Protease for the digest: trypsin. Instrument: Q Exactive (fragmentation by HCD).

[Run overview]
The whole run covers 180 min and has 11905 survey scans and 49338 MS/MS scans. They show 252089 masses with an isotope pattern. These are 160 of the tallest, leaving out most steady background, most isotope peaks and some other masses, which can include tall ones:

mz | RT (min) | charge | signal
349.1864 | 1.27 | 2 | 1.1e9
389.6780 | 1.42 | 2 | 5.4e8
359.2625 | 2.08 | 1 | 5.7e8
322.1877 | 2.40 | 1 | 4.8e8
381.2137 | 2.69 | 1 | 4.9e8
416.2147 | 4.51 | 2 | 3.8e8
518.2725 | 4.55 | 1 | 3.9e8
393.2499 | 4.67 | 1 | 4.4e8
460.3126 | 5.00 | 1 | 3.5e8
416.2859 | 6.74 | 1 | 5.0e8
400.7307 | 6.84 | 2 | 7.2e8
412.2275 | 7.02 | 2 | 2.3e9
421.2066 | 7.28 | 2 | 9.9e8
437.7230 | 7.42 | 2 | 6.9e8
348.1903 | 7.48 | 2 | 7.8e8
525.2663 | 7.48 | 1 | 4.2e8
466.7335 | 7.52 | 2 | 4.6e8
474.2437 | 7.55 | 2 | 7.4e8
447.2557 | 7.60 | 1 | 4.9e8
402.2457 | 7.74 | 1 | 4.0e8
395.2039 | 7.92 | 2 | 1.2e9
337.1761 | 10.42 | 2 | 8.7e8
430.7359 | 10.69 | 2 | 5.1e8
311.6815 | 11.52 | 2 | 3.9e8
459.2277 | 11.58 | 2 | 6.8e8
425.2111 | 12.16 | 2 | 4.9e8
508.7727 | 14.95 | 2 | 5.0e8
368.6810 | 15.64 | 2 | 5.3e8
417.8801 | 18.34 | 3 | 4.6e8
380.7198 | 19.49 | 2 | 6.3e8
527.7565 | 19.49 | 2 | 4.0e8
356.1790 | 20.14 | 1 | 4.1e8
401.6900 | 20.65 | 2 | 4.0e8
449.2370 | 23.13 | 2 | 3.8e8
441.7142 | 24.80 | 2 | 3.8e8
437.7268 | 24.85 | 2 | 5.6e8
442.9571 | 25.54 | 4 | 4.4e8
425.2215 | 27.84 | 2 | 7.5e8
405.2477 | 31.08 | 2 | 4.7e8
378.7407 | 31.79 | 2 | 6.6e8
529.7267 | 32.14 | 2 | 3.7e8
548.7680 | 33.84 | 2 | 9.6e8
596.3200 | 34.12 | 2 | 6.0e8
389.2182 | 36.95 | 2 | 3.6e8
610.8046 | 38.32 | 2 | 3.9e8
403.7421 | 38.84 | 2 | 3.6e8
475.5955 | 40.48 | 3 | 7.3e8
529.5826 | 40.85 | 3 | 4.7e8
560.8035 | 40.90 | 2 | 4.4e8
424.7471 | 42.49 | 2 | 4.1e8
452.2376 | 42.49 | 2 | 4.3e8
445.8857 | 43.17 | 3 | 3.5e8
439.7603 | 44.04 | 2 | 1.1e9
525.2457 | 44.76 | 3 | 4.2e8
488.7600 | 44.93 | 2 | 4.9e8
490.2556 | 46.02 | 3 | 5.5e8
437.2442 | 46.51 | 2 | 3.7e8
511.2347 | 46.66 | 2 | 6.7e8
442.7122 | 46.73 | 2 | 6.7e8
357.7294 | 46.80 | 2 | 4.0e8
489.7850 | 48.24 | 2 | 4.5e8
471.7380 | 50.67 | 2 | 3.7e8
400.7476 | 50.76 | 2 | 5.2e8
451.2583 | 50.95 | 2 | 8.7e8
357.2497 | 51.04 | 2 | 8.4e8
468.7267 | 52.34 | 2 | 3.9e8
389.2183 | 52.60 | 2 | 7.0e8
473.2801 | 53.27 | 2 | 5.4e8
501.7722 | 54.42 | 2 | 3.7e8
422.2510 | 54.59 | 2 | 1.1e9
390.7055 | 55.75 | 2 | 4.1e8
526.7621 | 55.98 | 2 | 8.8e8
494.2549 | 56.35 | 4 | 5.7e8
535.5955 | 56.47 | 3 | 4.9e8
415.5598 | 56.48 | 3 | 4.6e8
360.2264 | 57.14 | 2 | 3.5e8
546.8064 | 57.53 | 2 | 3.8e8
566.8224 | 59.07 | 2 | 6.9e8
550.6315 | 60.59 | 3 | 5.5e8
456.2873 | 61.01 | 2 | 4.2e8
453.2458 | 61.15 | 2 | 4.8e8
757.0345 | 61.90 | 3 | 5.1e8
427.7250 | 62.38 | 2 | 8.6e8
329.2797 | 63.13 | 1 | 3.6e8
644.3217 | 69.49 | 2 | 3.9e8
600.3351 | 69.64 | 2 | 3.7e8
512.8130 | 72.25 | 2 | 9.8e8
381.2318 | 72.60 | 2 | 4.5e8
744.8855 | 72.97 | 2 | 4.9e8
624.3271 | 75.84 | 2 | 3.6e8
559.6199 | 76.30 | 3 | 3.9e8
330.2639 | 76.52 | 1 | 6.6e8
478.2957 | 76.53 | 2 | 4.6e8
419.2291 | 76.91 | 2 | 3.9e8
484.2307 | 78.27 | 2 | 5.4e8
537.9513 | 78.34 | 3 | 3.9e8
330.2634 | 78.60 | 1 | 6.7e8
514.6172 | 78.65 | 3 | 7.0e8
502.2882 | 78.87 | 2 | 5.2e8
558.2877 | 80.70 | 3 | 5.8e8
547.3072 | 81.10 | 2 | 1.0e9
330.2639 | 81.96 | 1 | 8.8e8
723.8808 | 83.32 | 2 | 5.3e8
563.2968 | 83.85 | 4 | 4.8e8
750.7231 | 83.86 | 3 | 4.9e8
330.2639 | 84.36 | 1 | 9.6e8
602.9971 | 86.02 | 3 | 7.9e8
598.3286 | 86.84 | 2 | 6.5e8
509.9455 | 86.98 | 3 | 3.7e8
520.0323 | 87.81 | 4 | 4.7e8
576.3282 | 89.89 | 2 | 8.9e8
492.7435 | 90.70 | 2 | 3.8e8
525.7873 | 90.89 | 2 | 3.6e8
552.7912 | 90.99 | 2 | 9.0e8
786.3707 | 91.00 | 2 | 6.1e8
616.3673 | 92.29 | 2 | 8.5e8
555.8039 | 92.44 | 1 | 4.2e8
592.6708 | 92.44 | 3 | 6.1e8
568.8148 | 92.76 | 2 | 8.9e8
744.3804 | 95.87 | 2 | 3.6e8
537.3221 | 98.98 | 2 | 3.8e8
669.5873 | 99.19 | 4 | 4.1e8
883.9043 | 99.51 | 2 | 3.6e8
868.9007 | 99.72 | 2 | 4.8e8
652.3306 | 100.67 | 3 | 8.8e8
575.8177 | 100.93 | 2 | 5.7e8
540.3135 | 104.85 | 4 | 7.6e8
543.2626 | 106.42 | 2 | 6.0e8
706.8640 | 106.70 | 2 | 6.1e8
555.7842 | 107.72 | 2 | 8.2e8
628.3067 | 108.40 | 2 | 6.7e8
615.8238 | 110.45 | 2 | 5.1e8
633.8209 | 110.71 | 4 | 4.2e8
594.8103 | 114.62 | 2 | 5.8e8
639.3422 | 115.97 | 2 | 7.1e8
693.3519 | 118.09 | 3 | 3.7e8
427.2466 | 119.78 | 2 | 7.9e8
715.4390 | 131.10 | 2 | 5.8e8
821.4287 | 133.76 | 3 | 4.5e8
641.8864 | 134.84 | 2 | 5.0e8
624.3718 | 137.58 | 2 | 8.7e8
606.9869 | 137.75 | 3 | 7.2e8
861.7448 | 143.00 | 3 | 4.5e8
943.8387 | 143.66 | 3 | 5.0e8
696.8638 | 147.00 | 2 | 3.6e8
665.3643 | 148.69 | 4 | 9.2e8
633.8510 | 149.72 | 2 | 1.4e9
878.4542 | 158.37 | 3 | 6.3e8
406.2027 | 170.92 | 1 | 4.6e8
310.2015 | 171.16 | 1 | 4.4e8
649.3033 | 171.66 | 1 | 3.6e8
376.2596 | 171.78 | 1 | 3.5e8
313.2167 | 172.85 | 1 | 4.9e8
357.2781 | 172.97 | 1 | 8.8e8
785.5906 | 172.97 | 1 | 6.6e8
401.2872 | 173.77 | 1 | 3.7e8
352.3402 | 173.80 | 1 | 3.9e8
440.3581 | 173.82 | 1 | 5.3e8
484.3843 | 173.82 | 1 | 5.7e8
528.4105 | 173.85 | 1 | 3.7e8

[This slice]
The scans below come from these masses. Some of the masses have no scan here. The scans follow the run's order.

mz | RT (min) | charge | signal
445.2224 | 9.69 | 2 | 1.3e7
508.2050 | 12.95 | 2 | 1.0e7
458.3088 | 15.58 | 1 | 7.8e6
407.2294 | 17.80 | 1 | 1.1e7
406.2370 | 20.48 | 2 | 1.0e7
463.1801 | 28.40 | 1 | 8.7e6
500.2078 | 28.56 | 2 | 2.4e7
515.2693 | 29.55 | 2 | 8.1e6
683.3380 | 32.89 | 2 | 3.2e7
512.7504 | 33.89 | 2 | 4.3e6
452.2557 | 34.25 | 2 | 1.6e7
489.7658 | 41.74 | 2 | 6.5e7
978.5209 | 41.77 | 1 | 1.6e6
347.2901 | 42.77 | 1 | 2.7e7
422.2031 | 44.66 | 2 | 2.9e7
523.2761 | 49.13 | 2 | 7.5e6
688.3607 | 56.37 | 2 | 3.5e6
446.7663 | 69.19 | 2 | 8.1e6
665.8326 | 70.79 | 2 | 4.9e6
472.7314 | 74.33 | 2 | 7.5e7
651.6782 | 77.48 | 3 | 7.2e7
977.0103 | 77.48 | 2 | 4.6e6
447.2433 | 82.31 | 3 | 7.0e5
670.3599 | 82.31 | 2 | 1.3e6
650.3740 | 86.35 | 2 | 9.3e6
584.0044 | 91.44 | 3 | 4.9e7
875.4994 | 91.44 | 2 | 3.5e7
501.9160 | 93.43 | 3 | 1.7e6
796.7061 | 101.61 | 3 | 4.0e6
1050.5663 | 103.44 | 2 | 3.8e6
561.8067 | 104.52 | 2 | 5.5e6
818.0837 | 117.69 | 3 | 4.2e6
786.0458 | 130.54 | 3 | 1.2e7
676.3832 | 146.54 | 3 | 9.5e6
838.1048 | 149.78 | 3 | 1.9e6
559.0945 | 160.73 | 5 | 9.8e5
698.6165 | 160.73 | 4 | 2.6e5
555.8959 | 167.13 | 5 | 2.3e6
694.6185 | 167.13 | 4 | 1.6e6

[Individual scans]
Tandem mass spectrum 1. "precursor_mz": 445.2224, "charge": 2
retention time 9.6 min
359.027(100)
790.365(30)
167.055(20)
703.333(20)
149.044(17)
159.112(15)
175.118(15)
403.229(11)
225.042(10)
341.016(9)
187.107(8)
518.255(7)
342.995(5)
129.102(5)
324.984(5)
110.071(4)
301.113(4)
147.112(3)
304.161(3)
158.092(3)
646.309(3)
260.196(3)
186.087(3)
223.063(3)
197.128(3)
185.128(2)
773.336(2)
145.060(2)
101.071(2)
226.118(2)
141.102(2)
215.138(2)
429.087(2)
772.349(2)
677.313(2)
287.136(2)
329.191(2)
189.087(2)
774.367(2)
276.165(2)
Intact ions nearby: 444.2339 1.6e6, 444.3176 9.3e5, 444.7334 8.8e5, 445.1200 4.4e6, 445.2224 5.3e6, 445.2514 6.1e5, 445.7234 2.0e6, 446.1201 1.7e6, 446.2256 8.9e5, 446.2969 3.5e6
Best match: VSGQDVER
Confidence: firm, 99%
Annotation: 175.118: y1 +R; 304.161: y2 +E; 403.229: y3 +V; 518.255: y4 +D; 646.309: y5 +Q; 703.333: y6 +G; 790.365: y7 +S; 187.107: b2 +VS; 158.092: y1-NH3; 287.136: y2-NH3; 772.349: y7-H2O; 773.336: y7-NH3; 226.118: b3-H2O; 159.112: a2; 301.113: int. GQD; 101.071: immonium Q

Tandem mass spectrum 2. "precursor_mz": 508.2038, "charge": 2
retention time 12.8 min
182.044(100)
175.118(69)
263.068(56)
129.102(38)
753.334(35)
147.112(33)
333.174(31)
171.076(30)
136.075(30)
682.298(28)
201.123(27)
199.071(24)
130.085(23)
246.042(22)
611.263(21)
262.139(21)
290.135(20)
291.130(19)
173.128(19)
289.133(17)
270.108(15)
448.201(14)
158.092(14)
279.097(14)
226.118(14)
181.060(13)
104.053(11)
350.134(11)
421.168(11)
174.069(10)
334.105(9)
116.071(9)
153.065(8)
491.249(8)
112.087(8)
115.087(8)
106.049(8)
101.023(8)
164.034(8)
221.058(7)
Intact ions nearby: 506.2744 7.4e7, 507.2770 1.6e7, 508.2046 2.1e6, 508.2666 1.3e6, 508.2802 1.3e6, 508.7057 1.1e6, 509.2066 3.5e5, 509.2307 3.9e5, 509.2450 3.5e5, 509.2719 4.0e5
Best match: DM[+15.9949]AAYDADK
Confidence: firm, 99%
Annotation: 147.112: y1 +K; 262.139: y2 +D; 333.174: y3 +A; 448.201: y4 +D; 611.263: y5 +Y; 682.298: y6 +A; 753.334: y7 +A; 263.068: b2 +DM[+15.9949]; 334.105: b3 +A; 129.102: y1-H2O; 130.085: y1-NH3; 199.071: b2-CH4SO; 270.108: b3-CH4SO; 350.134: int. AYD; 421.168: int. AAYD; 104.053: immonium M; 136.075: immonium Y

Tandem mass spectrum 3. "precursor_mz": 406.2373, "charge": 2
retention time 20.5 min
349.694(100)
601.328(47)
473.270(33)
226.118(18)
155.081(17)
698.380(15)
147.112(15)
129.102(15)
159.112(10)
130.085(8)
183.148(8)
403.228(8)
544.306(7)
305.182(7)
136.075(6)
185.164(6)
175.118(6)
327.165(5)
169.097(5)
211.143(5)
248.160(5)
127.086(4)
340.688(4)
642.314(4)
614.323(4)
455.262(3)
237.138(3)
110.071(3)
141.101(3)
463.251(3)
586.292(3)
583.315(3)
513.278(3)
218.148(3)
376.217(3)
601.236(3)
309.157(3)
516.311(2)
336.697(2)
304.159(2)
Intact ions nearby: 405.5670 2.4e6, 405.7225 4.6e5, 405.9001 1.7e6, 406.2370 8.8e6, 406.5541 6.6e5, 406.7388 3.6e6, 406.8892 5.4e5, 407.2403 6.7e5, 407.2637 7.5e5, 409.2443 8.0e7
Best match: LPGAPAGTK
Confidence: firm, 99%
Annotation: 147.112: y1 +K; 248.160: y2 +T; 305.182: y3 +G; 376.217: y4 +A; 473.270: y5 +P; 237.138: y5++; 544.306: y6 +A; 601.328: y7 +G; 698.380: y8 +P; 349.694: y8++; 211.143: b2 +LP; 129.102: y1-H2O; 130.085: y1-NH3; 455.262: y5-H2O; 583.315: y7-H2O; 340.688: y8-H2O++; 183.148: a2; 127.086: int. PG-CO; 141.101: int. AP-CO; 155.081: int. PG; 169.097: int. AP; 226.118: int. PGA; 327.165: int. PAGT

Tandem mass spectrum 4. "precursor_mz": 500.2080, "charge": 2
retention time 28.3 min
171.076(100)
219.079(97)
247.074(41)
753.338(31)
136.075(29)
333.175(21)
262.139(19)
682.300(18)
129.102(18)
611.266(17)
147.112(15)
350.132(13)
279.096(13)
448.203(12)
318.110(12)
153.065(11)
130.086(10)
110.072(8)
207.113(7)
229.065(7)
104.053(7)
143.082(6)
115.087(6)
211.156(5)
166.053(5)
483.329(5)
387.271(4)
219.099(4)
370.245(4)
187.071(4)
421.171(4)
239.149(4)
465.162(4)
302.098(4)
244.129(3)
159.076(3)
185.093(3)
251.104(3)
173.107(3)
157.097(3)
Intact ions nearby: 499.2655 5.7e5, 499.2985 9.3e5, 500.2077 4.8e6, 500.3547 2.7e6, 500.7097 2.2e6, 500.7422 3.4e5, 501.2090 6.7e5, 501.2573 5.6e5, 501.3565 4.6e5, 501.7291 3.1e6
Relative to scan 2, the neutral mass is about 15.99 Da lighter. Shared peaks include that scan's y1, y2, y3, y4, y5, y6 and y7. Shifted by that mass: that scan's b2 to 247.074, b3 to 318.110.
Best match: DMAAYDADK
Confidence: firm, 99%
Annotation: 147.112: y1 +K; 262.139: y2 +D; 333.175: y3 +A; 448.203: y4 +D; 611.266: y5 +Y; 682.300: y6 +A; 753.338: y7 +A; 247.074: b2 +DM; 318.110: b3 +A; 129.102: y1-H2O; 130.086: y1-NH3; 244.129: y2-H2O; 229.065: b2-H2O; 219.079: a2; 115.087: int. AA-CO; 143.082: int. AA; 159.076: int. DA-CO; 187.071: int. DA; 251.104: int. YD-CO; 279.096: int. YD; 302.098: int. DAD; 350.132: int. AYD; 421.171: int. AAYD; 465.162: int. YDAD; 104.053: immonium M; 136.075: immonium Y

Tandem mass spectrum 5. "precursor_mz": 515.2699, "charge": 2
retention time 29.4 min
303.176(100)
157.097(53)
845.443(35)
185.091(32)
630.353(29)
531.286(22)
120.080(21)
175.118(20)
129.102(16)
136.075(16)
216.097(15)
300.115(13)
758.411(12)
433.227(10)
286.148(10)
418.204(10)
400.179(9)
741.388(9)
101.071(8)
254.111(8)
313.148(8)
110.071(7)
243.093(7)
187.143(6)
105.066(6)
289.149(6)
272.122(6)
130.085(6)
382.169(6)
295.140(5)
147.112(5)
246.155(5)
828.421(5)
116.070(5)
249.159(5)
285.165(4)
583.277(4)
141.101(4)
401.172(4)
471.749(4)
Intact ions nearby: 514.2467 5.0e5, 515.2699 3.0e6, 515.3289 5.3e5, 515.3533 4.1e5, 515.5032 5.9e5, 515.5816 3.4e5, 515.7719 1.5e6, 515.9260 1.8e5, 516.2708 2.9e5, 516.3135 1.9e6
Best match: SPSQVLDQR
Confidence: firm, 99%
Annotation: 175.118: y1 +R; 303.176: y2 +Q; 418.204: y3 +D; 531.286: y4 +L; 630.353: y5 +V; 758.411: y6 +Q; 845.443: y7 +S; 471.749: y8++ +P; 185.091: b2 +SP; 272.122: b3 +S; 400.179: b4 +Q; 285.165: y2-H2O; 286.148: y2-NH3; 401.172: y3-NH3; 741.388: y6-NH3; 828.421: y7-NH3; 254.111: b3-H2O; 382.169: b4-H2O; 157.097: a2; 216.097: int. SQ; 295.140: int. PSQ-H2O; 313.148: int. PSQ; 101.071: immonium Q

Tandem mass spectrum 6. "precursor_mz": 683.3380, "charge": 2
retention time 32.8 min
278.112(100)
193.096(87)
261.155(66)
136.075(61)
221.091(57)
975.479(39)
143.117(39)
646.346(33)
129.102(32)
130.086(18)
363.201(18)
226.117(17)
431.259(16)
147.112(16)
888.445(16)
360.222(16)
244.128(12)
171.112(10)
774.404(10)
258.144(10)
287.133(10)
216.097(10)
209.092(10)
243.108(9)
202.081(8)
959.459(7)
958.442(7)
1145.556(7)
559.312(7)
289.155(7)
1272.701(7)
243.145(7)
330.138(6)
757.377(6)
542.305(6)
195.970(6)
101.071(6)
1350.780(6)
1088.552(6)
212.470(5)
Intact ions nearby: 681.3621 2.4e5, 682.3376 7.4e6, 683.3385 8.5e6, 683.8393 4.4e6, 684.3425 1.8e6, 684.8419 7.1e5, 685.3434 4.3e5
Best match: GYGLSNQSQAVNK
Confidence: firm, 99%
Annotation: 147.112: y1 +K; 261.155: y2 +N; 360.222: y3 +V; 431.259: y4 +A; 559.312: y5 +Q; 646.346: y6 +S; 774.404: y7 +Q; 888.445: y8 +N; 975.479: y9 +S; 1088.552: y10 +L; 221.091: b2 +GY; 278.112: b3 +G; 129.102: y1-H2O; 130.086: y1-NH3; 243.145: y2-H2O; 244.128: y2-NH3; 757.377: y7-NH3; 958.442: y9-NH3; 193.096: a2; 143.117: int. GL-CO; 171.112: int. GL; 202.081: int. SN; 216.097: int. QS; 243.108: int. NQ; 258.144: int. GLS; 287.133: int. SQA; 330.138: int. SNQ; 101.071: immonium Q; 136.075: immonium Y

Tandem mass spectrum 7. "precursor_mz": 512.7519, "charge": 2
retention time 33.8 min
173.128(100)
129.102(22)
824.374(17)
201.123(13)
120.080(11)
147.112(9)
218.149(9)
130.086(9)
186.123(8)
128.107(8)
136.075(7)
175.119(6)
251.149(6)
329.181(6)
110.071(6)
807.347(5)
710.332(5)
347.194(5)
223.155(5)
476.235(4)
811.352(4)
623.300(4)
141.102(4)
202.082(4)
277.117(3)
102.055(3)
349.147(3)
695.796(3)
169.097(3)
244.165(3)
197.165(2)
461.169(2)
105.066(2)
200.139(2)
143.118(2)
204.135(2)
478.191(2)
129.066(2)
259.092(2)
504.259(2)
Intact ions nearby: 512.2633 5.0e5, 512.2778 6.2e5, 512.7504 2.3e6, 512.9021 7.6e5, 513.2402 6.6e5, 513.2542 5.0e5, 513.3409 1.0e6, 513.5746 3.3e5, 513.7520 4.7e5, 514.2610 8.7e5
Best match: SINSFEEAK
Confidence: firm, 99%
Annotation: 147.112: y1 +K; 218.149: y2 +A; 347.194: y3 +E; 476.235: y4 +E; 623.300: y5 +F; 710.332: y6 +S; 824.374: y7 +N; 201.123: b2 +SI; 807.347: b7; 129.102: y1-H2O; 130.086: y1-NH3; 200.139: y2-H2O; 329.181: y3-H2O; 173.128: a2; 202.082: int. NS; 259.092: int. EE; 277.117: int. FE; 349.147: int. NSF; 478.191: int. NSFE; 102.055: immonium E; 120.080: immonium F

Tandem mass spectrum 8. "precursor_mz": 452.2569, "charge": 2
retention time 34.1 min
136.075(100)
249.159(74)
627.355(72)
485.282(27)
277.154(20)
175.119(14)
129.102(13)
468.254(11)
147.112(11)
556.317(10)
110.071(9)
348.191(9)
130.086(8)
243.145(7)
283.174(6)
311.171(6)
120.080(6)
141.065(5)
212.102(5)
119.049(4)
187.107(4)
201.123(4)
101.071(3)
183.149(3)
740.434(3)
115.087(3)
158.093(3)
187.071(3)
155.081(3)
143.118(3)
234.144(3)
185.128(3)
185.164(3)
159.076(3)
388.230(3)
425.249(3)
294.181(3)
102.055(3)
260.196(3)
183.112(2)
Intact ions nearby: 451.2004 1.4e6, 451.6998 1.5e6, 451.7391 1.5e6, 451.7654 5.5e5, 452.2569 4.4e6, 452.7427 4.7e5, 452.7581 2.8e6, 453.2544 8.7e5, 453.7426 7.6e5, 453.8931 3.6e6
Best match: YIAAPGGVR
Confidence: firm, 99%
Annotation: 175.119: y1 +R; 388.230: y4 +GGV; 485.282: y5 +P; 243.145: y5++; 556.317: y6 +A; 627.355: y7 +A; 740.434: y8 +I; 277.154: b2 +YI; 348.191: b3 +A; 158.093: y1-NH3; 468.254: y5-NH3; 249.159: a2; 155.081: int. PG; 185.128: int. IA; 212.102: int. PGG; 311.171: int. PGGV; 136.075: immonium Y

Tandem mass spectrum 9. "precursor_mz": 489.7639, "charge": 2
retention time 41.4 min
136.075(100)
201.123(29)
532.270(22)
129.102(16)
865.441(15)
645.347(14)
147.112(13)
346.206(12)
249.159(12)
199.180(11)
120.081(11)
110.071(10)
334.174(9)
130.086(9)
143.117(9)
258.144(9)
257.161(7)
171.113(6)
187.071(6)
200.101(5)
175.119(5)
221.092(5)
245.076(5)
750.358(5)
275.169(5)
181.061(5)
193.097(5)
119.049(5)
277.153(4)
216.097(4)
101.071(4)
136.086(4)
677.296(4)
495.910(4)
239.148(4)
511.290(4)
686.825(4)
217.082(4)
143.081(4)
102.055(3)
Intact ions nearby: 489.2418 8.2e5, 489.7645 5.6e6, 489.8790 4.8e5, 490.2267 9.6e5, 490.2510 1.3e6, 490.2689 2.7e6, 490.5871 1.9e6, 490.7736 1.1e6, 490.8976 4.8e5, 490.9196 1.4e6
Best match: LGYLADAQK
Confidence: firm, 99%
Annotation: 147.112: y1 +K; 275.169: y2 +Q; 346.206: y3 +A; 532.270: y5 +AD; 645.347: y6 +L; 865.441: y8 +GY; 171.113: b2 +LG; 334.174: b3 +Y; 129.102: y1-H2O; 130.086: y1-NH3; 257.161: y2-H2O; 258.144: y2-NH3; 143.117: a2; 187.071: int. AD; 193.097: int. GY-CO; 200.101: int. AQ; 221.092: int. GY; 249.159: int. YL-CO; 277.153: int. YL; 101.071: immonium Q; 136.075: immonium Y

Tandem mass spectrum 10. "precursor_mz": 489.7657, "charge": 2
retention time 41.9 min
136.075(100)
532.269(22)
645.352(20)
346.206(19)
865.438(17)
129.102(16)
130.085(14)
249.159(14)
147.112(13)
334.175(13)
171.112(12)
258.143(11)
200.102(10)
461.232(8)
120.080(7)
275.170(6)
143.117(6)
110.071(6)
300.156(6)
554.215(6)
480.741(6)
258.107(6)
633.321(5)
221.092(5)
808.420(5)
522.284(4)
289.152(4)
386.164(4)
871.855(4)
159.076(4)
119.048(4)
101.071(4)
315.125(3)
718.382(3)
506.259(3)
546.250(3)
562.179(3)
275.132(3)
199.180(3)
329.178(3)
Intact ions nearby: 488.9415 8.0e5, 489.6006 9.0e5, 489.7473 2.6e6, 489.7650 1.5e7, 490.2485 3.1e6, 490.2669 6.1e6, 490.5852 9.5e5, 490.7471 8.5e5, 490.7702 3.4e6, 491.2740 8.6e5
Same precursor as scan 9. The peaks in common include scan 9's b2, b3, y1, y2, y3, y5, y6 and y8.
Best match: LGYLADAQK
Confidence: firm, 99%
Annotation: 147.112: y1 +K; 275.170: y2 +Q; 346.206: y3 +A; 461.232: y4 +D; 532.269: y5 +A; 645.352: y6 +L; 808.420: y7 +Y; 865.438: y8 +G; 171.112: b2 +LG; 334.175: b3 +Y; 633.321: b6 +LAD; 129.102: y1-H2O; 130.085: y1-NH3; 258.143: y2-NH3; 329.178: y3-NH3; 143.117: a2; 200.102: int. AQ; 221.092: int. GY; 258.107: int. ADA; 300.156: int. LAD; 386.164: int. ADAQ; 101.071: immonium Q; 136.075: immonium Y

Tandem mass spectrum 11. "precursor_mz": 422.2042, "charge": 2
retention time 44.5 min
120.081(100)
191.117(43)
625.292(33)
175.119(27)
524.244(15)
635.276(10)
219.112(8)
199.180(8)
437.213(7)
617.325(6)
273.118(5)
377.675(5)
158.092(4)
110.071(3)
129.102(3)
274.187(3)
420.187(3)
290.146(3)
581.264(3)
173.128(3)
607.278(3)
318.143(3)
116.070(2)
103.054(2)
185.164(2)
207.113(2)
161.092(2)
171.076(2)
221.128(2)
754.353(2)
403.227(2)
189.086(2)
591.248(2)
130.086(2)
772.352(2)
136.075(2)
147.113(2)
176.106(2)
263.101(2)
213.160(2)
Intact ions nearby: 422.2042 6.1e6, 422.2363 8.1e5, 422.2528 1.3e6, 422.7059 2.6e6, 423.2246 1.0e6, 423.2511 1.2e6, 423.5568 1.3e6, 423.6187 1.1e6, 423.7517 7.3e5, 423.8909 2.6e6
Best match: AFTAYDR
Confidence: good, 90%
Annotation: 175.119: y1 +R; 290.146: y2 +D; 524.244: y4 +AY; 625.292: y5 +T; 219.112: b2 +AF; 158.092: y1-NH3; 273.118: y2-NH3; 607.278: y5-H2O; 754.353: y6-H2O; 377.675: y6-H2O++; 191.117: a2; 120.081: immonium F; 136.075: immonium Y

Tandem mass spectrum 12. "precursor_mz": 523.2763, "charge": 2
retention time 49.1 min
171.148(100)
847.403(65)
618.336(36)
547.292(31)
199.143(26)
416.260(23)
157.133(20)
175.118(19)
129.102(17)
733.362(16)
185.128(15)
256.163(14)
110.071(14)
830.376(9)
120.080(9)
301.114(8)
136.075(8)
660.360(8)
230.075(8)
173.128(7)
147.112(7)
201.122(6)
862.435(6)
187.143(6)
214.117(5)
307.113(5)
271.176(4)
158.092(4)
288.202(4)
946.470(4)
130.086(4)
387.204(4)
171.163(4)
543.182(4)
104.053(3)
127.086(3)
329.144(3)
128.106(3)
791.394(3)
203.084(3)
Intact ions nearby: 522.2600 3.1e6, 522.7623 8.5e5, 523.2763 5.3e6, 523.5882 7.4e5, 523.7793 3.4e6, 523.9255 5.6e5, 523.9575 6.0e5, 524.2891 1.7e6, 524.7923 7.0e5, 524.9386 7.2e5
Best match: VVNDAMGALR
Confidence: firm, 99%
Annotation: 175.118: y1 +R; 288.202: y2 +L; 416.260: y4 +GA; 547.292: y5 +M; 618.336: y6 +A; 733.362: y7 +D; 847.403: y8 +N; 946.470: y9 +V; 199.143: b2 +VV; 158.092: y1-NH3; 271.176: y2-NH3; 830.376: y8-NH3; 171.148: a2; 157.133: int. AL-CO; 185.128: int. AL; 203.084: int. AM; 214.117: int. VN; 230.075: int. ND; 301.114: int. NDA; 329.144: int. VND; 104.053: immonium M

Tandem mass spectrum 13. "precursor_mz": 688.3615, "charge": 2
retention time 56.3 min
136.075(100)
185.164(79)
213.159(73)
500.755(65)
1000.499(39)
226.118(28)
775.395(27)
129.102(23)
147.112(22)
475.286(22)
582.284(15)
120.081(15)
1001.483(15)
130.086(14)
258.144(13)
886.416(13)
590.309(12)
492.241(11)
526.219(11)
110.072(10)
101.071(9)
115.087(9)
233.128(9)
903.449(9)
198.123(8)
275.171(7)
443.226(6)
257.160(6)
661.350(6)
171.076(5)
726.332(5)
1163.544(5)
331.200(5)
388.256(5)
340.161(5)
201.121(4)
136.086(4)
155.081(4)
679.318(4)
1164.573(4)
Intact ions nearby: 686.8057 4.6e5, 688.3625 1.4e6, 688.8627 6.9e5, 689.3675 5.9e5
Best match: LVYPQNADSLQK
Confidence: tentative, 50%
Also possible: IVYPQNADSLQK - tentative, 50%
The sequence fits with Ile and with Leu.
Annotation for the first candidate: 147.112: y1 +K; 275.171: y2 +Q; 388.256: y3 +L; 475.286: y4 +S; 590.309: y5 +D; 661.350: y6 +A; 775.395: y7 +N; 903.449: y8 +Q; 1000.499: y9 +P; 500.755: y9++; 582.284: y10++ +Y; 213.159: b2 +LV; 129.102: y1-H2O; 130.086: y1-NH3; 257.160: y2-H2O; 258.144: y2-NH3; 886.416: y8-NH3; 443.226: y8-H2O++; 492.241: y9-NH3++; 185.164: a2; 198.123: int. PQ-CO; 201.121: int. SL; 226.118: int. PQ; 340.161: int. PQN; 101.071: immonium Q; 136.075: immonium Y

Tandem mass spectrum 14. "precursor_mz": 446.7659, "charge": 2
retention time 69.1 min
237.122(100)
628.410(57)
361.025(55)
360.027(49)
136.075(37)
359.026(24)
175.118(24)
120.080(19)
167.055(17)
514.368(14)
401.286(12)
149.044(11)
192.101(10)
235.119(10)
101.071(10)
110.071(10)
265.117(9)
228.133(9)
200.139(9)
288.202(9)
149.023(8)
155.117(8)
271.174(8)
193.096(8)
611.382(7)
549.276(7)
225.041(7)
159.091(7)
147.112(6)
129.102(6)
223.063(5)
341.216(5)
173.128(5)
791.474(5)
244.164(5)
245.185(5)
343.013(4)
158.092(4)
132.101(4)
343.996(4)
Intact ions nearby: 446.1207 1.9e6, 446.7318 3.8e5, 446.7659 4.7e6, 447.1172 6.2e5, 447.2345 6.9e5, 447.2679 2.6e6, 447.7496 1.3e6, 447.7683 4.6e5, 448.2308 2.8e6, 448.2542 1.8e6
Best match: TYNLILR
Confidence: firm, 99%
Annotation: 175.118: y1 +R; 288.202: y2 +L; 401.286: y3 +I; 514.368: y4 +L; 628.410: y5 +N; 791.474: y6 +Y; 265.117: b2 +TY; 158.092: y1-NH3; 271.174: y2-NH3; 611.382: y5-NH3; 237.122: a2; 200.139: int. NL-CO; 228.133: int. NL; 341.216: int. NLI; 136.075: immonium Y

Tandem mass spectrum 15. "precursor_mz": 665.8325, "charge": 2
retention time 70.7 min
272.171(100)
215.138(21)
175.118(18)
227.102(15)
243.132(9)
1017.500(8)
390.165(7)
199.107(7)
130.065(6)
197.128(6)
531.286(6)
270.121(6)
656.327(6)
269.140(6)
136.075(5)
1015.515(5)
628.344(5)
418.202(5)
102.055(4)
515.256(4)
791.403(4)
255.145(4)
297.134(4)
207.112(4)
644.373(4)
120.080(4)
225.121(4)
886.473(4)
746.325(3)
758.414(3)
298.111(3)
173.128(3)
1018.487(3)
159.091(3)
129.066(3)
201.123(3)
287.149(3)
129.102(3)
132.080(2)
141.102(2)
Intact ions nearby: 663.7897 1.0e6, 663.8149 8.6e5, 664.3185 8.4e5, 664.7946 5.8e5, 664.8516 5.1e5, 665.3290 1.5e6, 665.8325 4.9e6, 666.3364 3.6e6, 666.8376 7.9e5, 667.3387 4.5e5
Best match: EIAPEYLAGDPR
Confidence: good, 90%
Annotation: 175.118: y1 +R; 272.171: y2 +P; 515.256: y5 +AGD; 628.344: y6 +L; 791.403: y7 +Y; 1017.500: y9 +PE; 243.132: b2 +EI; 255.145: y2-NH3; 225.121: b2-H2O; 102.055: a1; 215.138: a2; 129.066: int. AG; 199.107: int. PE-CO; 227.102: int. PE; 390.165: int. PEY; 136.075: immonium Y

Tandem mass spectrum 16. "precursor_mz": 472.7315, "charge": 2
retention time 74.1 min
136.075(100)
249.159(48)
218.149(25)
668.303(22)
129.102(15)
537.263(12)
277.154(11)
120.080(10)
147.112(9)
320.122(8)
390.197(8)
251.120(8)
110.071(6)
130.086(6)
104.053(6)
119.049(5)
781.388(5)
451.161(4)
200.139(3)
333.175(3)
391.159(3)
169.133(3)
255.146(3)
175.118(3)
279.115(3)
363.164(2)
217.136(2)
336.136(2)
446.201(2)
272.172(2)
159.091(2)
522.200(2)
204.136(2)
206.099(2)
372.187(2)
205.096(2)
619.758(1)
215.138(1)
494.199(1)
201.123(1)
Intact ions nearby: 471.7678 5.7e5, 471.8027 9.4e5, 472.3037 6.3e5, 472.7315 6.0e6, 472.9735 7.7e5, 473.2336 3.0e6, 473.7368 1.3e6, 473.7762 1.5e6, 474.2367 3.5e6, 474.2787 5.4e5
Best match: YLMFGDAK
Confidence: firm, 99%
Annotation: 147.112: y1 +K; 218.149: y2 +A; 333.175: y3 +D; 390.197: y4 +G; 537.263: y5 +F; 668.303: y6 +M; 781.388: y7 +L; 277.154: b2 +YL; 129.102: y1-H2O; 130.086: y1-NH3; 200.139: y2-H2O; 201.123: y2-NH3; 372.187: y4-H2O; 249.159: a2; 205.096: int. FG; 251.120: int. MF-CO; 279.115: int. MF; 320.122: int. FGD; 336.136: int. MFG; 391.159: int. FGDA; 451.161: int. MFGD; 104.053: immonium M; 120.080: immonium F; 136.075: immonium Y

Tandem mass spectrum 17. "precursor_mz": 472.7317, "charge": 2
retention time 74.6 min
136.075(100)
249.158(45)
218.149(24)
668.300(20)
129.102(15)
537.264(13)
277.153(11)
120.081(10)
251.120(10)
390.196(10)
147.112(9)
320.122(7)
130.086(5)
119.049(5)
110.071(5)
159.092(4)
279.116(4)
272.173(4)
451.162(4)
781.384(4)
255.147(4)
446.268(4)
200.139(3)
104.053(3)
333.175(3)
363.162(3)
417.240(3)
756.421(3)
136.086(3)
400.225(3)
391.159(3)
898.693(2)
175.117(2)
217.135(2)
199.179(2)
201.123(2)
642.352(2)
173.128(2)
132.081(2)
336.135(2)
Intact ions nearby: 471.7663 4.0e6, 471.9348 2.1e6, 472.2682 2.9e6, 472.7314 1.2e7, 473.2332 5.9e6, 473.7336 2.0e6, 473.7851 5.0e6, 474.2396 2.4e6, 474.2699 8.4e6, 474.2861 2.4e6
Same precursor as scan 16. Recurring here: that scan's b2, y1, y2, y3, y4, y5, y6 and y7.
Best match: YLMFGDAK
Confidence: firm, 99%
Annotation: 147.112: y1 +K; 218.149: y2 +A; 333.175: y3 +D; 390.196: y4 +G; 537.264: y5 +F; 668.300: y6 +M; 781.384: y7 +L; 277.153: b2 +YL; 129.102: y1-H2O; 130.086: y1-NH3; 200.139: y2-H2O; 201.123: y2-NH3; 249.158: a2; 251.120: int. MF-CO; 279.116: int. MF; 320.122: int. FGD; 336.135: int. MFG; 391.159: int. FGDA; 451.162: int. MFGD; 104.053: immonium M; 120.081: immonium F; 136.075: immonium Y

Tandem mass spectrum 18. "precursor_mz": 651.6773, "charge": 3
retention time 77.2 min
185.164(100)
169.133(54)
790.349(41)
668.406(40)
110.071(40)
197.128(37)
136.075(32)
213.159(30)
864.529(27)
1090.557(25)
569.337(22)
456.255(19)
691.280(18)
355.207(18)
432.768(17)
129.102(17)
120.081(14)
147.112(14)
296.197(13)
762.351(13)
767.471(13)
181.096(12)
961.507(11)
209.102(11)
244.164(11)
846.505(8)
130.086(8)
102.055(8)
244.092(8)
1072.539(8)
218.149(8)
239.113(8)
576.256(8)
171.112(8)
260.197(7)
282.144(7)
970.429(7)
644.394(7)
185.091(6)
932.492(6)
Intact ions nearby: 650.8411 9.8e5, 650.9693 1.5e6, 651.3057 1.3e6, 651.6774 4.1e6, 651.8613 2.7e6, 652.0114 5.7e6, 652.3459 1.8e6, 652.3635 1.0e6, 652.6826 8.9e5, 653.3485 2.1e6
Best match: YGFHADVPTTPVVITHAK
Confidence: firm, 99%
Annotation: 147.112: y1 +K; 218.149: y2 +A; 355.207: y3 +H; 456.255: y4 +T; 569.337: y5 +I; 668.406: y6 +V; 767.471: y7 +V; 864.529: y8 +P; 432.768: y8++; 576.256: b5; 691.280: b6 +D; 790.349: b7 +V; 129.102: y1-H2O; 130.086: y1-NH3; 970.429: b9-H2O; 762.351: a7; 169.133: int. VP-CO; 185.164: int. VI-CO; 197.128: int. VP; 209.102: int. HA; 213.159: int. VI; 239.113: int. TH; 296.197: int. PVV; 110.071: immonium H; 120.081: immonium F; 136.075: immonium Y

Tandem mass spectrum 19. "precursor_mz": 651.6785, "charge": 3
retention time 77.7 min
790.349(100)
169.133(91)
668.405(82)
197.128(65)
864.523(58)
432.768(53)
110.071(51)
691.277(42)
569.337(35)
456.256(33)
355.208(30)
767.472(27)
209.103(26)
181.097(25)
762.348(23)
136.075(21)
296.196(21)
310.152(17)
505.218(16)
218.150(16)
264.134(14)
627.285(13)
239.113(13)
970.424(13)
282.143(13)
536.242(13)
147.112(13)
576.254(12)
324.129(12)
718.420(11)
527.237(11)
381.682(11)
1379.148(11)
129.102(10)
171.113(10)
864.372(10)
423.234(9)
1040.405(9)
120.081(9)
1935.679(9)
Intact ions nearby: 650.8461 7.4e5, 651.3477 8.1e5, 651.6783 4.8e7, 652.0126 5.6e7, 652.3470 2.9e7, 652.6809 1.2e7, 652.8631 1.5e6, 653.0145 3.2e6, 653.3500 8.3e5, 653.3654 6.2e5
The same precursor as scan 18. The peaks in common include scan 18's y2, y3, y4, y5, y6, y7, y8 and y8++.
Best match: YGFHADVPTTPVVITHAK
Confidence: firm, 99%
Annotation: 147.112: y1 +K; 218.150: y2 +A; 355.208: y3 +H; 456.256: y4 +T; 569.337: y5 +I; 668.405: y6 +V; 767.472: y7 +V; 864.523: y8 +P; 432.768: y8++; 505.218: b4; 576.254: b5 +A; 691.277: b6 +D; 790.349: b7 +V; 129.102: y1-H2O; 536.242: b10-H2O++; 169.133: int. VP-CO; 197.128: int. VP; 209.103: int. HA; 239.113: int. TH; 296.196: int. PVV; 310.152: int. THA; 324.129: int. HAD; 423.234: int. ITHA; 110.071: immonium H; 120.081: immonium F; 136.075: immonium Y

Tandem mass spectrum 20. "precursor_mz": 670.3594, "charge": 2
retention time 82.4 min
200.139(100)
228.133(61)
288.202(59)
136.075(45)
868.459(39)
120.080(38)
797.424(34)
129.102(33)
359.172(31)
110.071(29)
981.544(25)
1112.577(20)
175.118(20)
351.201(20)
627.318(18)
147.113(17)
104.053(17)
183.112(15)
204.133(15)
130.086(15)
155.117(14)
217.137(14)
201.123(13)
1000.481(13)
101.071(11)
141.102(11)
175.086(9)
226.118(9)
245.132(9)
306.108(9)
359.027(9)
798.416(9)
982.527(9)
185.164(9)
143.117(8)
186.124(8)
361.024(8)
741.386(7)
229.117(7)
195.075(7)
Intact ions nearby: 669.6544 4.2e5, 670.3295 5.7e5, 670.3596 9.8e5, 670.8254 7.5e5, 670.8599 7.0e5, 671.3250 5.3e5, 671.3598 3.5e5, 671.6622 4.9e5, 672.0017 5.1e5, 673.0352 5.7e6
Best match: NIMLAGISHDLR
Confidence: firm, 99%
Annotation: 175.118: y1 +R; 288.202: y2 +L; 627.318: y5 +SHD; 797.424: y7 +GI; 868.459: y8 +A; 981.544: y9 +L; 1112.577: y10 +M; 228.133: b2 +NI; 359.172: b3 +M; 200.139: a2; 183.112: int. IS-H2O; 201.123: int. IS; 217.137: int. IM-CO; 229.117: int. DL; 245.132: int. IM; 104.053: immonium M; 110.071: immonium H

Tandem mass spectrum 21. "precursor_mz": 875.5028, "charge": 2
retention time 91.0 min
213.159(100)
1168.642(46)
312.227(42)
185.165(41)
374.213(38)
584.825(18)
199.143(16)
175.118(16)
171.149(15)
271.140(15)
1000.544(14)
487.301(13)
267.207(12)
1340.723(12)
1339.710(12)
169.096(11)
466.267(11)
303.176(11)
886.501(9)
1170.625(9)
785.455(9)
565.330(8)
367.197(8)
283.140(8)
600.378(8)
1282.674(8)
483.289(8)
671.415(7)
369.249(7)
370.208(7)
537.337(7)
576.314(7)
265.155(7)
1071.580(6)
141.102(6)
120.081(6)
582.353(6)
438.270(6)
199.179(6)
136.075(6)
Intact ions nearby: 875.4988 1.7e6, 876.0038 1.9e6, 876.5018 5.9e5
Best match: VLVVGNPANTNALIAQR
Confidence: firm, 99%
Annotation: 175.118: y1 +R; 303.176: y2 +Q; 374.213: y3 +A; 487.301: y4 +I; 600.378: y5 +L; 671.415: y6 +A; 785.455: y7 +N; 886.501: y8 +T; 1000.544: y9 +N; 1071.580: y10 +A; 1168.642: y11 +P; 584.825: y11++; 1282.674: y12 +N; 1339.710: y13 +G; 213.159: b2 +VL; 312.227: b3 +V; 582.353: b6 +VGN; 576.314: y11-NH3++; 565.330: b6-NH3; 185.165: a2; 141.102: int. PA-CO; 169.096: int. PA; 171.149: int. VV-CO; 199.143: int. VV; 271.140: int. VGN; 283.140: int. NPA; 369.249: int. LVVG; 370.208: int. VVGN; 1340.723: y13 isotope

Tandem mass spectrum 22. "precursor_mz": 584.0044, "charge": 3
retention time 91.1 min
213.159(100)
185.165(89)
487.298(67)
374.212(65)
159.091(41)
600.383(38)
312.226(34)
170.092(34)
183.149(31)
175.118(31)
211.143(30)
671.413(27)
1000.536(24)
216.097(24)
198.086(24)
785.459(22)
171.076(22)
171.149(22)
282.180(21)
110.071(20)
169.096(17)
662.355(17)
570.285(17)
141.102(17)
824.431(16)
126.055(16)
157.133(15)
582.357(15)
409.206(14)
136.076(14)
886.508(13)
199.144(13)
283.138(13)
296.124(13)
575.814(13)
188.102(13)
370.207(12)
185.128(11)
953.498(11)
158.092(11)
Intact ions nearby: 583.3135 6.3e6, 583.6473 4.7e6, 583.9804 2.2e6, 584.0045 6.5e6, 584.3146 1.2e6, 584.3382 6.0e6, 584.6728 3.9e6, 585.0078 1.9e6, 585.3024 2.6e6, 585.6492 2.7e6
The same neutral mass as scan 21, in a different charge state and at about the same time. Recurring here: that scan's y1, y3, y4, y5, y6, y7, y8 and y9.
Best match: VLVVGNPANTNALIAQR
Confidence: firm, 99%
Annotation: 175.118: y1 +R; 374.212: y3 +AQ; 487.298: y4 +I; 600.383: y5 +L; 671.413: y6 +A; 785.459: y7 +N; 886.508: y8 +T; 1000.536: y9 +N; 213.159: b2 +VL; 312.226: b3 +V; 582.357: b6 +VGN; 158.092: y1-NH3; 575.814: y11-H2O++; 185.165: a2; 141.102: int. PA-CO; 157.133: int. AL-CO; 169.096: int. PA; 171.149: int. VV-CO; 185.128: int. AL; 188.102: int. NT-CO; 198.086: int. NT-H2O; 199.144: int. VV; 216.097: int. NT; 283.138: int. NPA; 370.207: int. VVGN

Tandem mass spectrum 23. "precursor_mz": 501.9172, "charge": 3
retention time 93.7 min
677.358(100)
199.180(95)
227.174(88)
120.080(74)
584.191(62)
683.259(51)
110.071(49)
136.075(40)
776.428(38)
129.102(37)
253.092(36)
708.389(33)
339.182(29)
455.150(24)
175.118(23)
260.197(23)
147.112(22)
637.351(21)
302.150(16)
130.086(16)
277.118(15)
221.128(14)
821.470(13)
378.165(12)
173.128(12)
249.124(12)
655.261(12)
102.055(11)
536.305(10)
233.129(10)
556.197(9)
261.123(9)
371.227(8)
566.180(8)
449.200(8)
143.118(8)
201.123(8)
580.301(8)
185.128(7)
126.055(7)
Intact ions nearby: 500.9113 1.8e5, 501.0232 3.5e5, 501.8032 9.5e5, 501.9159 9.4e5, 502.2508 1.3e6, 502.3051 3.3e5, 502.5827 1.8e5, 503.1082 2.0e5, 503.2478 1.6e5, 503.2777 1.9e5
Best match: HDSDEVLATFELK
Confidence: tentative, 50%
Also possible: HDSDEVIATFELK - tentative, 50%
The sequence fits with Ile and with Leu.
Annotation for the first candidate: 147.112: y1 +K; 260.197: y2 +L; 536.305: y4 +FE; 637.351: y5 +T; 708.389: y6 +A; 821.470: y7 +L; 253.092: b2 +HD; 455.150: b4 +SD; 584.191: b5 +E; 683.259: b6 +V; 129.102: y1-H2O; 130.086: y1-NH3; 371.227: y3-H2O; 566.180: b5-H2O; 556.197: a5; 655.261: a6; 185.128: int. LA; 221.128: int. TF-CO; 249.124: int. TF; 277.118: int. FE; 378.165: int. TFE; 449.200: int. ATFE; 102.055: immonium E; 110.071: immonium H; 120.080: immonium F

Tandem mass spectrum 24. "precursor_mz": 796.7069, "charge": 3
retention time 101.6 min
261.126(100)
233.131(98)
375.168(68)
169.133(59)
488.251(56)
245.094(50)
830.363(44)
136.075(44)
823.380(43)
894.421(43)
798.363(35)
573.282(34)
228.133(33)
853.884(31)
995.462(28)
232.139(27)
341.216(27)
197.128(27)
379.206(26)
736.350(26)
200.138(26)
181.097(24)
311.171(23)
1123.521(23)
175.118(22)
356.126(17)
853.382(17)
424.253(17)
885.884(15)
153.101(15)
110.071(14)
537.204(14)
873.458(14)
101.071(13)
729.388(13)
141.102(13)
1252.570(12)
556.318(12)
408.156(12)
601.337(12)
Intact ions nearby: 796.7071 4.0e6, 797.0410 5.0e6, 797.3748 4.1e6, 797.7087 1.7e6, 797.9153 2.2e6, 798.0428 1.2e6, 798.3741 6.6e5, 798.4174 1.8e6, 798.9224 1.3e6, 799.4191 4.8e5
Best match: M[+15.9949]LNLLQPM[+15.9949]YEQTASYGHFGR
Confidence: firm, 99%
Annotation: 175.118: y1 +R; 232.139: y2 +G; 379.206: y3 +F; 573.282: y5 +GH; 736.350: y6 +Y; 823.380: y7 +S; 894.421: y8 +A; 995.462: y9 +T; 1123.521: y10 +Q; 1252.570: y11 +E; 830.363: y14++ +PM[+15.9949]Y; 261.126: b2 +M[+15.9949]L; 375.168: b3 +N; 488.251: b4 +L; 601.337: b5 +L; 729.388: b6 +Q; 798.363: y14-CH4SO++; 885.884: y15-NH3++; 197.128: b2-CH4SO; 311.171: b3-CH4SO; 424.253: b4-CH4SO; 233.131: a2; 200.138: int. LN-CO; 228.133: int. LN; 245.094: int. PM[+15.9949]; 341.216: int. LNL; 408.156: int. PM[+15.9949]Y; 101.071: immonium Q; 110.071: immonium H; 136.075: immonium Y

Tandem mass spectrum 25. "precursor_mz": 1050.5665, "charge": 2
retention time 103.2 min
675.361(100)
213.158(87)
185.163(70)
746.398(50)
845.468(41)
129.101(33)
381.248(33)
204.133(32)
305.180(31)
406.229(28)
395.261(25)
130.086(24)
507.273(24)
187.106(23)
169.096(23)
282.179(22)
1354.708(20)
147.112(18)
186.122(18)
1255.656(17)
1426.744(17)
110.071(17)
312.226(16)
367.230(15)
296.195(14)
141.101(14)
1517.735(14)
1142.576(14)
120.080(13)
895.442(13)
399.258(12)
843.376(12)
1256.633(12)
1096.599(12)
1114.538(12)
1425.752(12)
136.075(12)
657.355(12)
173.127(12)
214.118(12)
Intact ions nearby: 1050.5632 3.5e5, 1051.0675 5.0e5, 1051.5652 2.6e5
Best match: LVVSLAGDYSHIVAPATTTGK
Confidence: firm, 99%
Annotation: 147.112: y1 +K; 204.133: y2 +G; 305.180: y3 +T; 406.229: y4 +T; 507.273: y5 +T; 675.361: y7 +PA; 746.398: y8 +A; 845.468: y9 +V; 1517.735: y15; 213.158: b2 +LV; 312.226: b3 +V; 399.258: b4 +S; 1142.576: b11; 1255.656: b12 +I; 1425.752: b14 +VA; 129.101: y1-H2O; 130.086: y1-NH3; 186.122: y2-H2O; 187.106: y2-NH3; 657.355: y7-H2O; 381.248: b4-H2O; 185.163: a2; 141.101: int. AP-CO; 169.096: int. AP; 110.071: immonium H; 136.075: immonium Y; 1426.744: b14 isotope

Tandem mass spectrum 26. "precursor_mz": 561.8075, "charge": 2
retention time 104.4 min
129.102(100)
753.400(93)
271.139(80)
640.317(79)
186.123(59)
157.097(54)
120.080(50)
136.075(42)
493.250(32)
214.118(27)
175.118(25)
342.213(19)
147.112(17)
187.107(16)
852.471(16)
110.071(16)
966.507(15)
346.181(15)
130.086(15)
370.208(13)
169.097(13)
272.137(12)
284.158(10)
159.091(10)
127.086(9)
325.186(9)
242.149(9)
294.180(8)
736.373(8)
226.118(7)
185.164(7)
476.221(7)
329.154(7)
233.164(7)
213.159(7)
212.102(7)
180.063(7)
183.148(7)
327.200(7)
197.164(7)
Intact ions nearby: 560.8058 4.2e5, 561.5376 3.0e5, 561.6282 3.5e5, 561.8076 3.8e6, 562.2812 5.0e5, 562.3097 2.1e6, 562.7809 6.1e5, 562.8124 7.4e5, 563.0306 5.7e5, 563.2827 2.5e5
Best match: GVNVLFFGNR
Confidence: firm, 99%
Annotation: 175.118: y1 +R; 346.181: y3 +GN; 493.250: y4 +F; 640.317: y5 +F; 753.400: y6 +L; 852.471: y7 +V; 966.507: y8 +N; 157.097: b2 +GV; 271.139: b3 +N; 370.208: b4 +V; 272.137: y2-NH3; 329.154: y3-NH3; 476.221: y4-NH3; 736.373: y6-NH3; 129.102: a2; 342.213: a4; 185.164: int. VL-CO; 186.123: int. VN-CO; 213.159: int. VL; 214.118: int. VN; 327.200: int. NVL; 120.080: immonium F

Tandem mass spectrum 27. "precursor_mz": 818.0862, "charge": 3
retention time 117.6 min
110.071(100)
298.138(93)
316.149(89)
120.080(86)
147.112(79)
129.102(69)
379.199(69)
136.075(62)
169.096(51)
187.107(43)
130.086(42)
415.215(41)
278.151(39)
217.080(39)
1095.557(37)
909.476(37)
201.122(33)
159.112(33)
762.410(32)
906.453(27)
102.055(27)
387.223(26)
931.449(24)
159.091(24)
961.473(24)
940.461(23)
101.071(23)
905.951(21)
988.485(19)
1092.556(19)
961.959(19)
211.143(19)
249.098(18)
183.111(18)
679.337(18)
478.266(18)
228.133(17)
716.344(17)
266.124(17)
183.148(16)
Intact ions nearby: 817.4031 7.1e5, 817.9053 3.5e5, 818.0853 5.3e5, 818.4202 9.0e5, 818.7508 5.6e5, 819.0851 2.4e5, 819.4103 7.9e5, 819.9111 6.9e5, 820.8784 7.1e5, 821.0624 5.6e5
Best match: VSEVVQHELAHQWFGNLVTMK
Confidence: firm, 99%
Annotation: 147.112: y1 +K; 278.151: y2 +M; 379.199: y3 +T; 478.266: y4 +V; 762.410: y7 +GNL; 909.476: y8 +F; 1095.557: y9 +W; 905.951: y15++; 187.107: b2 +VS; 316.149: b3 +E; 415.215: b4 +V; 1092.556: b10; 679.337: b12++ +HQ; 931.449: b16++; 129.102: y1-H2O; 130.086: y1-NH3; 961.473: y16-NH3++; 169.096: b2-H2O; 298.138: b3-H2O; 159.112: a2; 387.223: a4; 183.111: int. VT-H2O; 201.122: int. VT; 217.080: int. SE; 228.133: int. VQ; 266.124: int. QH; 101.071: immonium Q; 102.055: immonium E; 110.071: immonium H; 120.080: immonium F; 159.091: immonium W; 906.453: y15++ isotope

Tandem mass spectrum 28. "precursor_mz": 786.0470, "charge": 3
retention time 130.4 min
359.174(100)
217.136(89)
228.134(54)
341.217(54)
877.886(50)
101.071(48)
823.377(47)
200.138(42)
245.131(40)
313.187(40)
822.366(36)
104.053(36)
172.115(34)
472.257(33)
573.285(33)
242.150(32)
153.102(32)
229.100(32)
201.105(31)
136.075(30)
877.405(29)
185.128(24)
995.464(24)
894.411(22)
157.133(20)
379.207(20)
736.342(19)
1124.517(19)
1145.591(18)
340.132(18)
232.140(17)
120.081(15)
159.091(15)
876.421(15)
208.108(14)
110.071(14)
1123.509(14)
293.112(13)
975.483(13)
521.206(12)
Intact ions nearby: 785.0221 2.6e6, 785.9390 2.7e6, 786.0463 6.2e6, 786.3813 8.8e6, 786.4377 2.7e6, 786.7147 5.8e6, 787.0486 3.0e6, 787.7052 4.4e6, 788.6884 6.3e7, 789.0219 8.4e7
Compared with scan 24, this peptide measures about 31.98 Da lighter. Recurring here: scan 24's y2, y3, y5, y6, y7, y8, y9 and y10.
Best match: MLNLLQPMYEQTASYGHFGR
Confidence: firm, 99%
Annotation: 232.140: y2 +GR; 379.207: y3 +F; 573.285: y5 +GH; 736.342: y6 +Y; 823.377: y7 +S; 894.411: y8 +A; 995.464: y9 +T; 1123.509: y10 +Q; 822.366: y14++; 245.131: b2 +ML; 359.174: b3 +N; 472.257: b4 +L; 876.421: y8-H2O; 877.405: y8-NH3; 877.886: y15-NH3++; 217.136: a2; 200.138: int. LN-CO; 201.105: int. PM-CO; 228.134: int. LN; 229.100: int. PM; 242.150: int. LQ; 293.112: int. YE; 341.217: int. LNL; 521.206: int. PMYE; 101.071: immonium Q; 104.053: immonium M; 110.071: immonium H; 120.081: immonium F; 136.075: immonium Y

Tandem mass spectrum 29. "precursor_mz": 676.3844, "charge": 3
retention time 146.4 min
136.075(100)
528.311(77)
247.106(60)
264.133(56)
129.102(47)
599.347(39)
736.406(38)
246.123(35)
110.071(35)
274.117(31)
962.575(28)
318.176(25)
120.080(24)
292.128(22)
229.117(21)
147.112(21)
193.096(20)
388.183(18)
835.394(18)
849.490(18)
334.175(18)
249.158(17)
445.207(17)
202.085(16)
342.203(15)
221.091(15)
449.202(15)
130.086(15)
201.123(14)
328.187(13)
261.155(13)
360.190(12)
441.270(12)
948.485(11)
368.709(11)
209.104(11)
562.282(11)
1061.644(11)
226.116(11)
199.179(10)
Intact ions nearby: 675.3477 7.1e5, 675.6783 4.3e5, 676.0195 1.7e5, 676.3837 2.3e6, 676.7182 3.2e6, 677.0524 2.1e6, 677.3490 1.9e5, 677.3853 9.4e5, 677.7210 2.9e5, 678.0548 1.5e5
Best match: IN[+0.9840]LVHQKDDILYLDIGR selected as M+1
Confidence: speculative, 30%
Also possible: IAEAAAQSNLKKVSLELGGK - speculative, 5%
Annotation for the first candidate: 736.406: y6; 368.709: y6++; 849.490: y7 +L; 962.575: y8 +I; 229.117: b2 +IN[+0.9840]; 342.203: b3 +L; 441.270: b4 +V; 360.190: y6-NH3++; 948.485: y16-NH3++; 201.123: a2; 328.187: int. N[+0.9840]LV; 110.071: immonium H; 136.075: immonium Y

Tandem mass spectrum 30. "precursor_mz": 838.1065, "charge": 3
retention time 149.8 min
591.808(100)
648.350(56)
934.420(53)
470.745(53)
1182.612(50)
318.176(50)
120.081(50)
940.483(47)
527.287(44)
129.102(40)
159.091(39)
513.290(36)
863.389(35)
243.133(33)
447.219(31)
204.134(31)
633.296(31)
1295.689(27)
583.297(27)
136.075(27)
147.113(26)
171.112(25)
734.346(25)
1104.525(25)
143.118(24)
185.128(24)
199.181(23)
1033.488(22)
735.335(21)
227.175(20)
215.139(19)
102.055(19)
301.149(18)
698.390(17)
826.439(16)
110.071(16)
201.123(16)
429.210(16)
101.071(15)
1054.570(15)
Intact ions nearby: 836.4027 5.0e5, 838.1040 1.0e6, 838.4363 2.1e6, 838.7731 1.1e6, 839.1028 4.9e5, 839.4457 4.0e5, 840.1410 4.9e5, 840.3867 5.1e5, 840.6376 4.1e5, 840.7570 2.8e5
Best match: IADRLEQNIELLAVAETWENGK
Confidence: firm, 99%
Annotation: 147.113: y1 +K; 204.134: y2 +G; 318.176: y3 +N; 447.219: y4 +E; 633.296: y5 +W; 734.346: y6 +T; 863.389: y7 +E; 934.420: y8 +A; 1033.488: y9 +V; 1104.525: y10 +A; 185.128: b2 +IA; 826.439: b7; 940.483: b8 +N; 470.745: b8++; 527.287: b9++ +I; 1182.612: b10 +E; 591.808: b10++; 1295.689: b11 +L; 648.350: b11++; 129.102: y1-H2O; 301.149: y3-NH3; 429.210: y4-H2O; 583.297: b10-NH3++; 143.118: int. AV-CO; 171.112: int. AV; 199.181: int. LL-CO; 215.139: int. LE-CO; 227.175: int. LL; 243.133: int. LE; 101.071: immonium Q; 102.055: immonium E; 159.091: immonium W

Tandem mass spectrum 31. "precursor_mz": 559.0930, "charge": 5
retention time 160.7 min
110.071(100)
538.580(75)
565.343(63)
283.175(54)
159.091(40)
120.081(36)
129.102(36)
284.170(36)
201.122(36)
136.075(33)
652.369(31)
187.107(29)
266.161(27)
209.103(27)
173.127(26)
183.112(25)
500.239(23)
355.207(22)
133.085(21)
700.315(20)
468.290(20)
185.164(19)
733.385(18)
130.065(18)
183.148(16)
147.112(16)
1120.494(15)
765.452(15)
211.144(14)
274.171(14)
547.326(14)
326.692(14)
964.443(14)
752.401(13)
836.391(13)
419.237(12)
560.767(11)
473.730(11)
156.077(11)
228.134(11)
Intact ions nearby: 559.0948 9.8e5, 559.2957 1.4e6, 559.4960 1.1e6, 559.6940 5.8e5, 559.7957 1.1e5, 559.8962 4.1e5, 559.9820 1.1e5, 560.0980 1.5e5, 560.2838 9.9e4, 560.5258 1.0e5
Best match: LNYHM[+15.9949]LWSDPLHFVTGVLSPLAHK
Confidence: good, 90%
Annotation: 147.112: y1 +K; 284.170: y2 +H; 355.207: y3 +A; 468.290: y4 +L; 565.343: y5 +P; 283.175: y5++; 652.369: y6 +S; 326.692: y6++; 765.452: y7 +L; 228.134: b2 +LN; 129.102: y1-H2O; 266.161: y2-H2O; 173.127: int. VT-CO; 183.112: int. VT-H2O; 183.148: int. PL-CO; 201.122: int. VT; 209.103: int. AH; 211.144: int. PL; 419.237: int. PLAH; 110.071: immonium H; 120.081: immonium F; 136.075: immonium Y; 159.091: immonium W

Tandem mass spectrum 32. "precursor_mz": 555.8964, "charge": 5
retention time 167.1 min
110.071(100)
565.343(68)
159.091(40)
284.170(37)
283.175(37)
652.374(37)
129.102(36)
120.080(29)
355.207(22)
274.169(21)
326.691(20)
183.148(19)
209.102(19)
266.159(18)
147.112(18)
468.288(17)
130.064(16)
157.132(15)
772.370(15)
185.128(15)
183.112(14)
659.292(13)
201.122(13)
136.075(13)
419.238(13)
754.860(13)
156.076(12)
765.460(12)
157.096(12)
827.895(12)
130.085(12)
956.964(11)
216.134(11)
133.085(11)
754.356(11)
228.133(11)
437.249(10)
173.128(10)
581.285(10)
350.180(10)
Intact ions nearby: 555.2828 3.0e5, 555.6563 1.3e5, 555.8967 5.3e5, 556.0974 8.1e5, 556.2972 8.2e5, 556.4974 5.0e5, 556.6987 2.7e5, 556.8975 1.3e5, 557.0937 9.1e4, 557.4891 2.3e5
Against scan 31, the neutral mass is about 15.98 Da lighter. Shared peaks include that scan's y2, y3, y4, y5, y5++, y6, y6++ and y7.
Best match: LNYHMLWSDPLHFVTGVLSPLAHK
Confidence: firm, 99%
Annotation: 147.112: y1 +K; 284.170: y2 +H; 355.207: y3 +A; 468.288: y4 +L; 565.343: y5 +P; 283.175: y5++; 652.374: y6 +S; 326.691: y6++; 765.460: y7 +L; 228.133: b2 +LN; 659.292: b5 +YHM; 772.370: b6 +L; 754.356: b12++; 827.895: b13++ +F; 129.102: y1-H2O; 130.085: y1-NH3; 266.159: y2-H2O; 157.096: int. GV; 157.132: int. LA-CO; 173.128: int. VT-CO; 183.112: int. VT-H2O; 185.128: int. LA; 201.122: int. VT; 209.102: int. AH; 419.238: int. PLAH; 110.071: immonium H; 120.080: immonium F; 136.075: immonium Y; 159.091: immonium W; 754.860: b12++ isotope

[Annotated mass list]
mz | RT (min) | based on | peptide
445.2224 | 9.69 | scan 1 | VSGQDVER
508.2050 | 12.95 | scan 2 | DM[+15.9949]AAYDADK
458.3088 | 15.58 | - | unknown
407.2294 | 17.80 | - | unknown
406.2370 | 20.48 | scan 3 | LPGAPAGTK
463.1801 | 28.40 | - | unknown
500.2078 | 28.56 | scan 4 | DMAAYDADK
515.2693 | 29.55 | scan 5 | SPSQVLDQR
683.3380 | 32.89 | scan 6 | GYGLSNQSQAVNK
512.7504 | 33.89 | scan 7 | SINSFEEAK
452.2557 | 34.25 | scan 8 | YIAAPGGVR
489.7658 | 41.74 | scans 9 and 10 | LGYLADAQK
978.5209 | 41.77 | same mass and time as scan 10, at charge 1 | LGYLADAQK
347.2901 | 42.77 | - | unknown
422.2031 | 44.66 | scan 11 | AFTAYDR
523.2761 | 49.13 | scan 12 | VVNDAMGALR
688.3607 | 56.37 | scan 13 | LVYPQNADSLQK (I or L uncertain)
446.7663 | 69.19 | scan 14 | TYNLILR
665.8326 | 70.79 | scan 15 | EIAPEYLAGDPR
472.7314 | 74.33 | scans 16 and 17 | YLMFGDAK
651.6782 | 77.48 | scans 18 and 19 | YGFHADVPTTPVVITHAK
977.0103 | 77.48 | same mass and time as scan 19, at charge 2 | YGFHADVPTTPVVITHAK
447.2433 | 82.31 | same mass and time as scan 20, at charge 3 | NIMLAGISHDLR
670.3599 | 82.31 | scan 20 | NIMLAGISHDLR
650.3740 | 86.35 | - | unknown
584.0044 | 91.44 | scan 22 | VLVVGNPANTNALIAQR
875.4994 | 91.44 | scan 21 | VLVVGNPANTNALIAQR
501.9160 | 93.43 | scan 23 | HDSDEVLATFELK (I or L uncertain)
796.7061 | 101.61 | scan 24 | M[+15.9949]LNLLQPM[+15.9949]YEQTASYGHFGR
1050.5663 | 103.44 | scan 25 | LVVSLAGDYSHIVAPATTTGK
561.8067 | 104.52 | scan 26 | GVNVLFFGNR
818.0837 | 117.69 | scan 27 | VSEVVQHELAHQWFGNLVTMK
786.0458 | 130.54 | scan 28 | MLNLLQPMYEQTASYGHFGR
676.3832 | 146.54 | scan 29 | IN[+0.9840]LVHQKDDILYLDIGR selected as M+1 (only a guess)
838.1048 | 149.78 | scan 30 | IADRLEQNIELLAVAETWENGK
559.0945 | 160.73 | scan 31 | LNYHM[+15.9949]LWSDPLHFVTGVLSPLAHK
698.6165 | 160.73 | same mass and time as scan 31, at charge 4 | LNYHM[+15.9949]LWSDPLHFVTGVLSPLAHK
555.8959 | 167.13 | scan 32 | LNYHMLWSDPLHFVTGVLSPLAHK
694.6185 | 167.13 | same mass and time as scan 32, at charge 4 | LNYHMLWSDPLHFVTGVLSPLAHK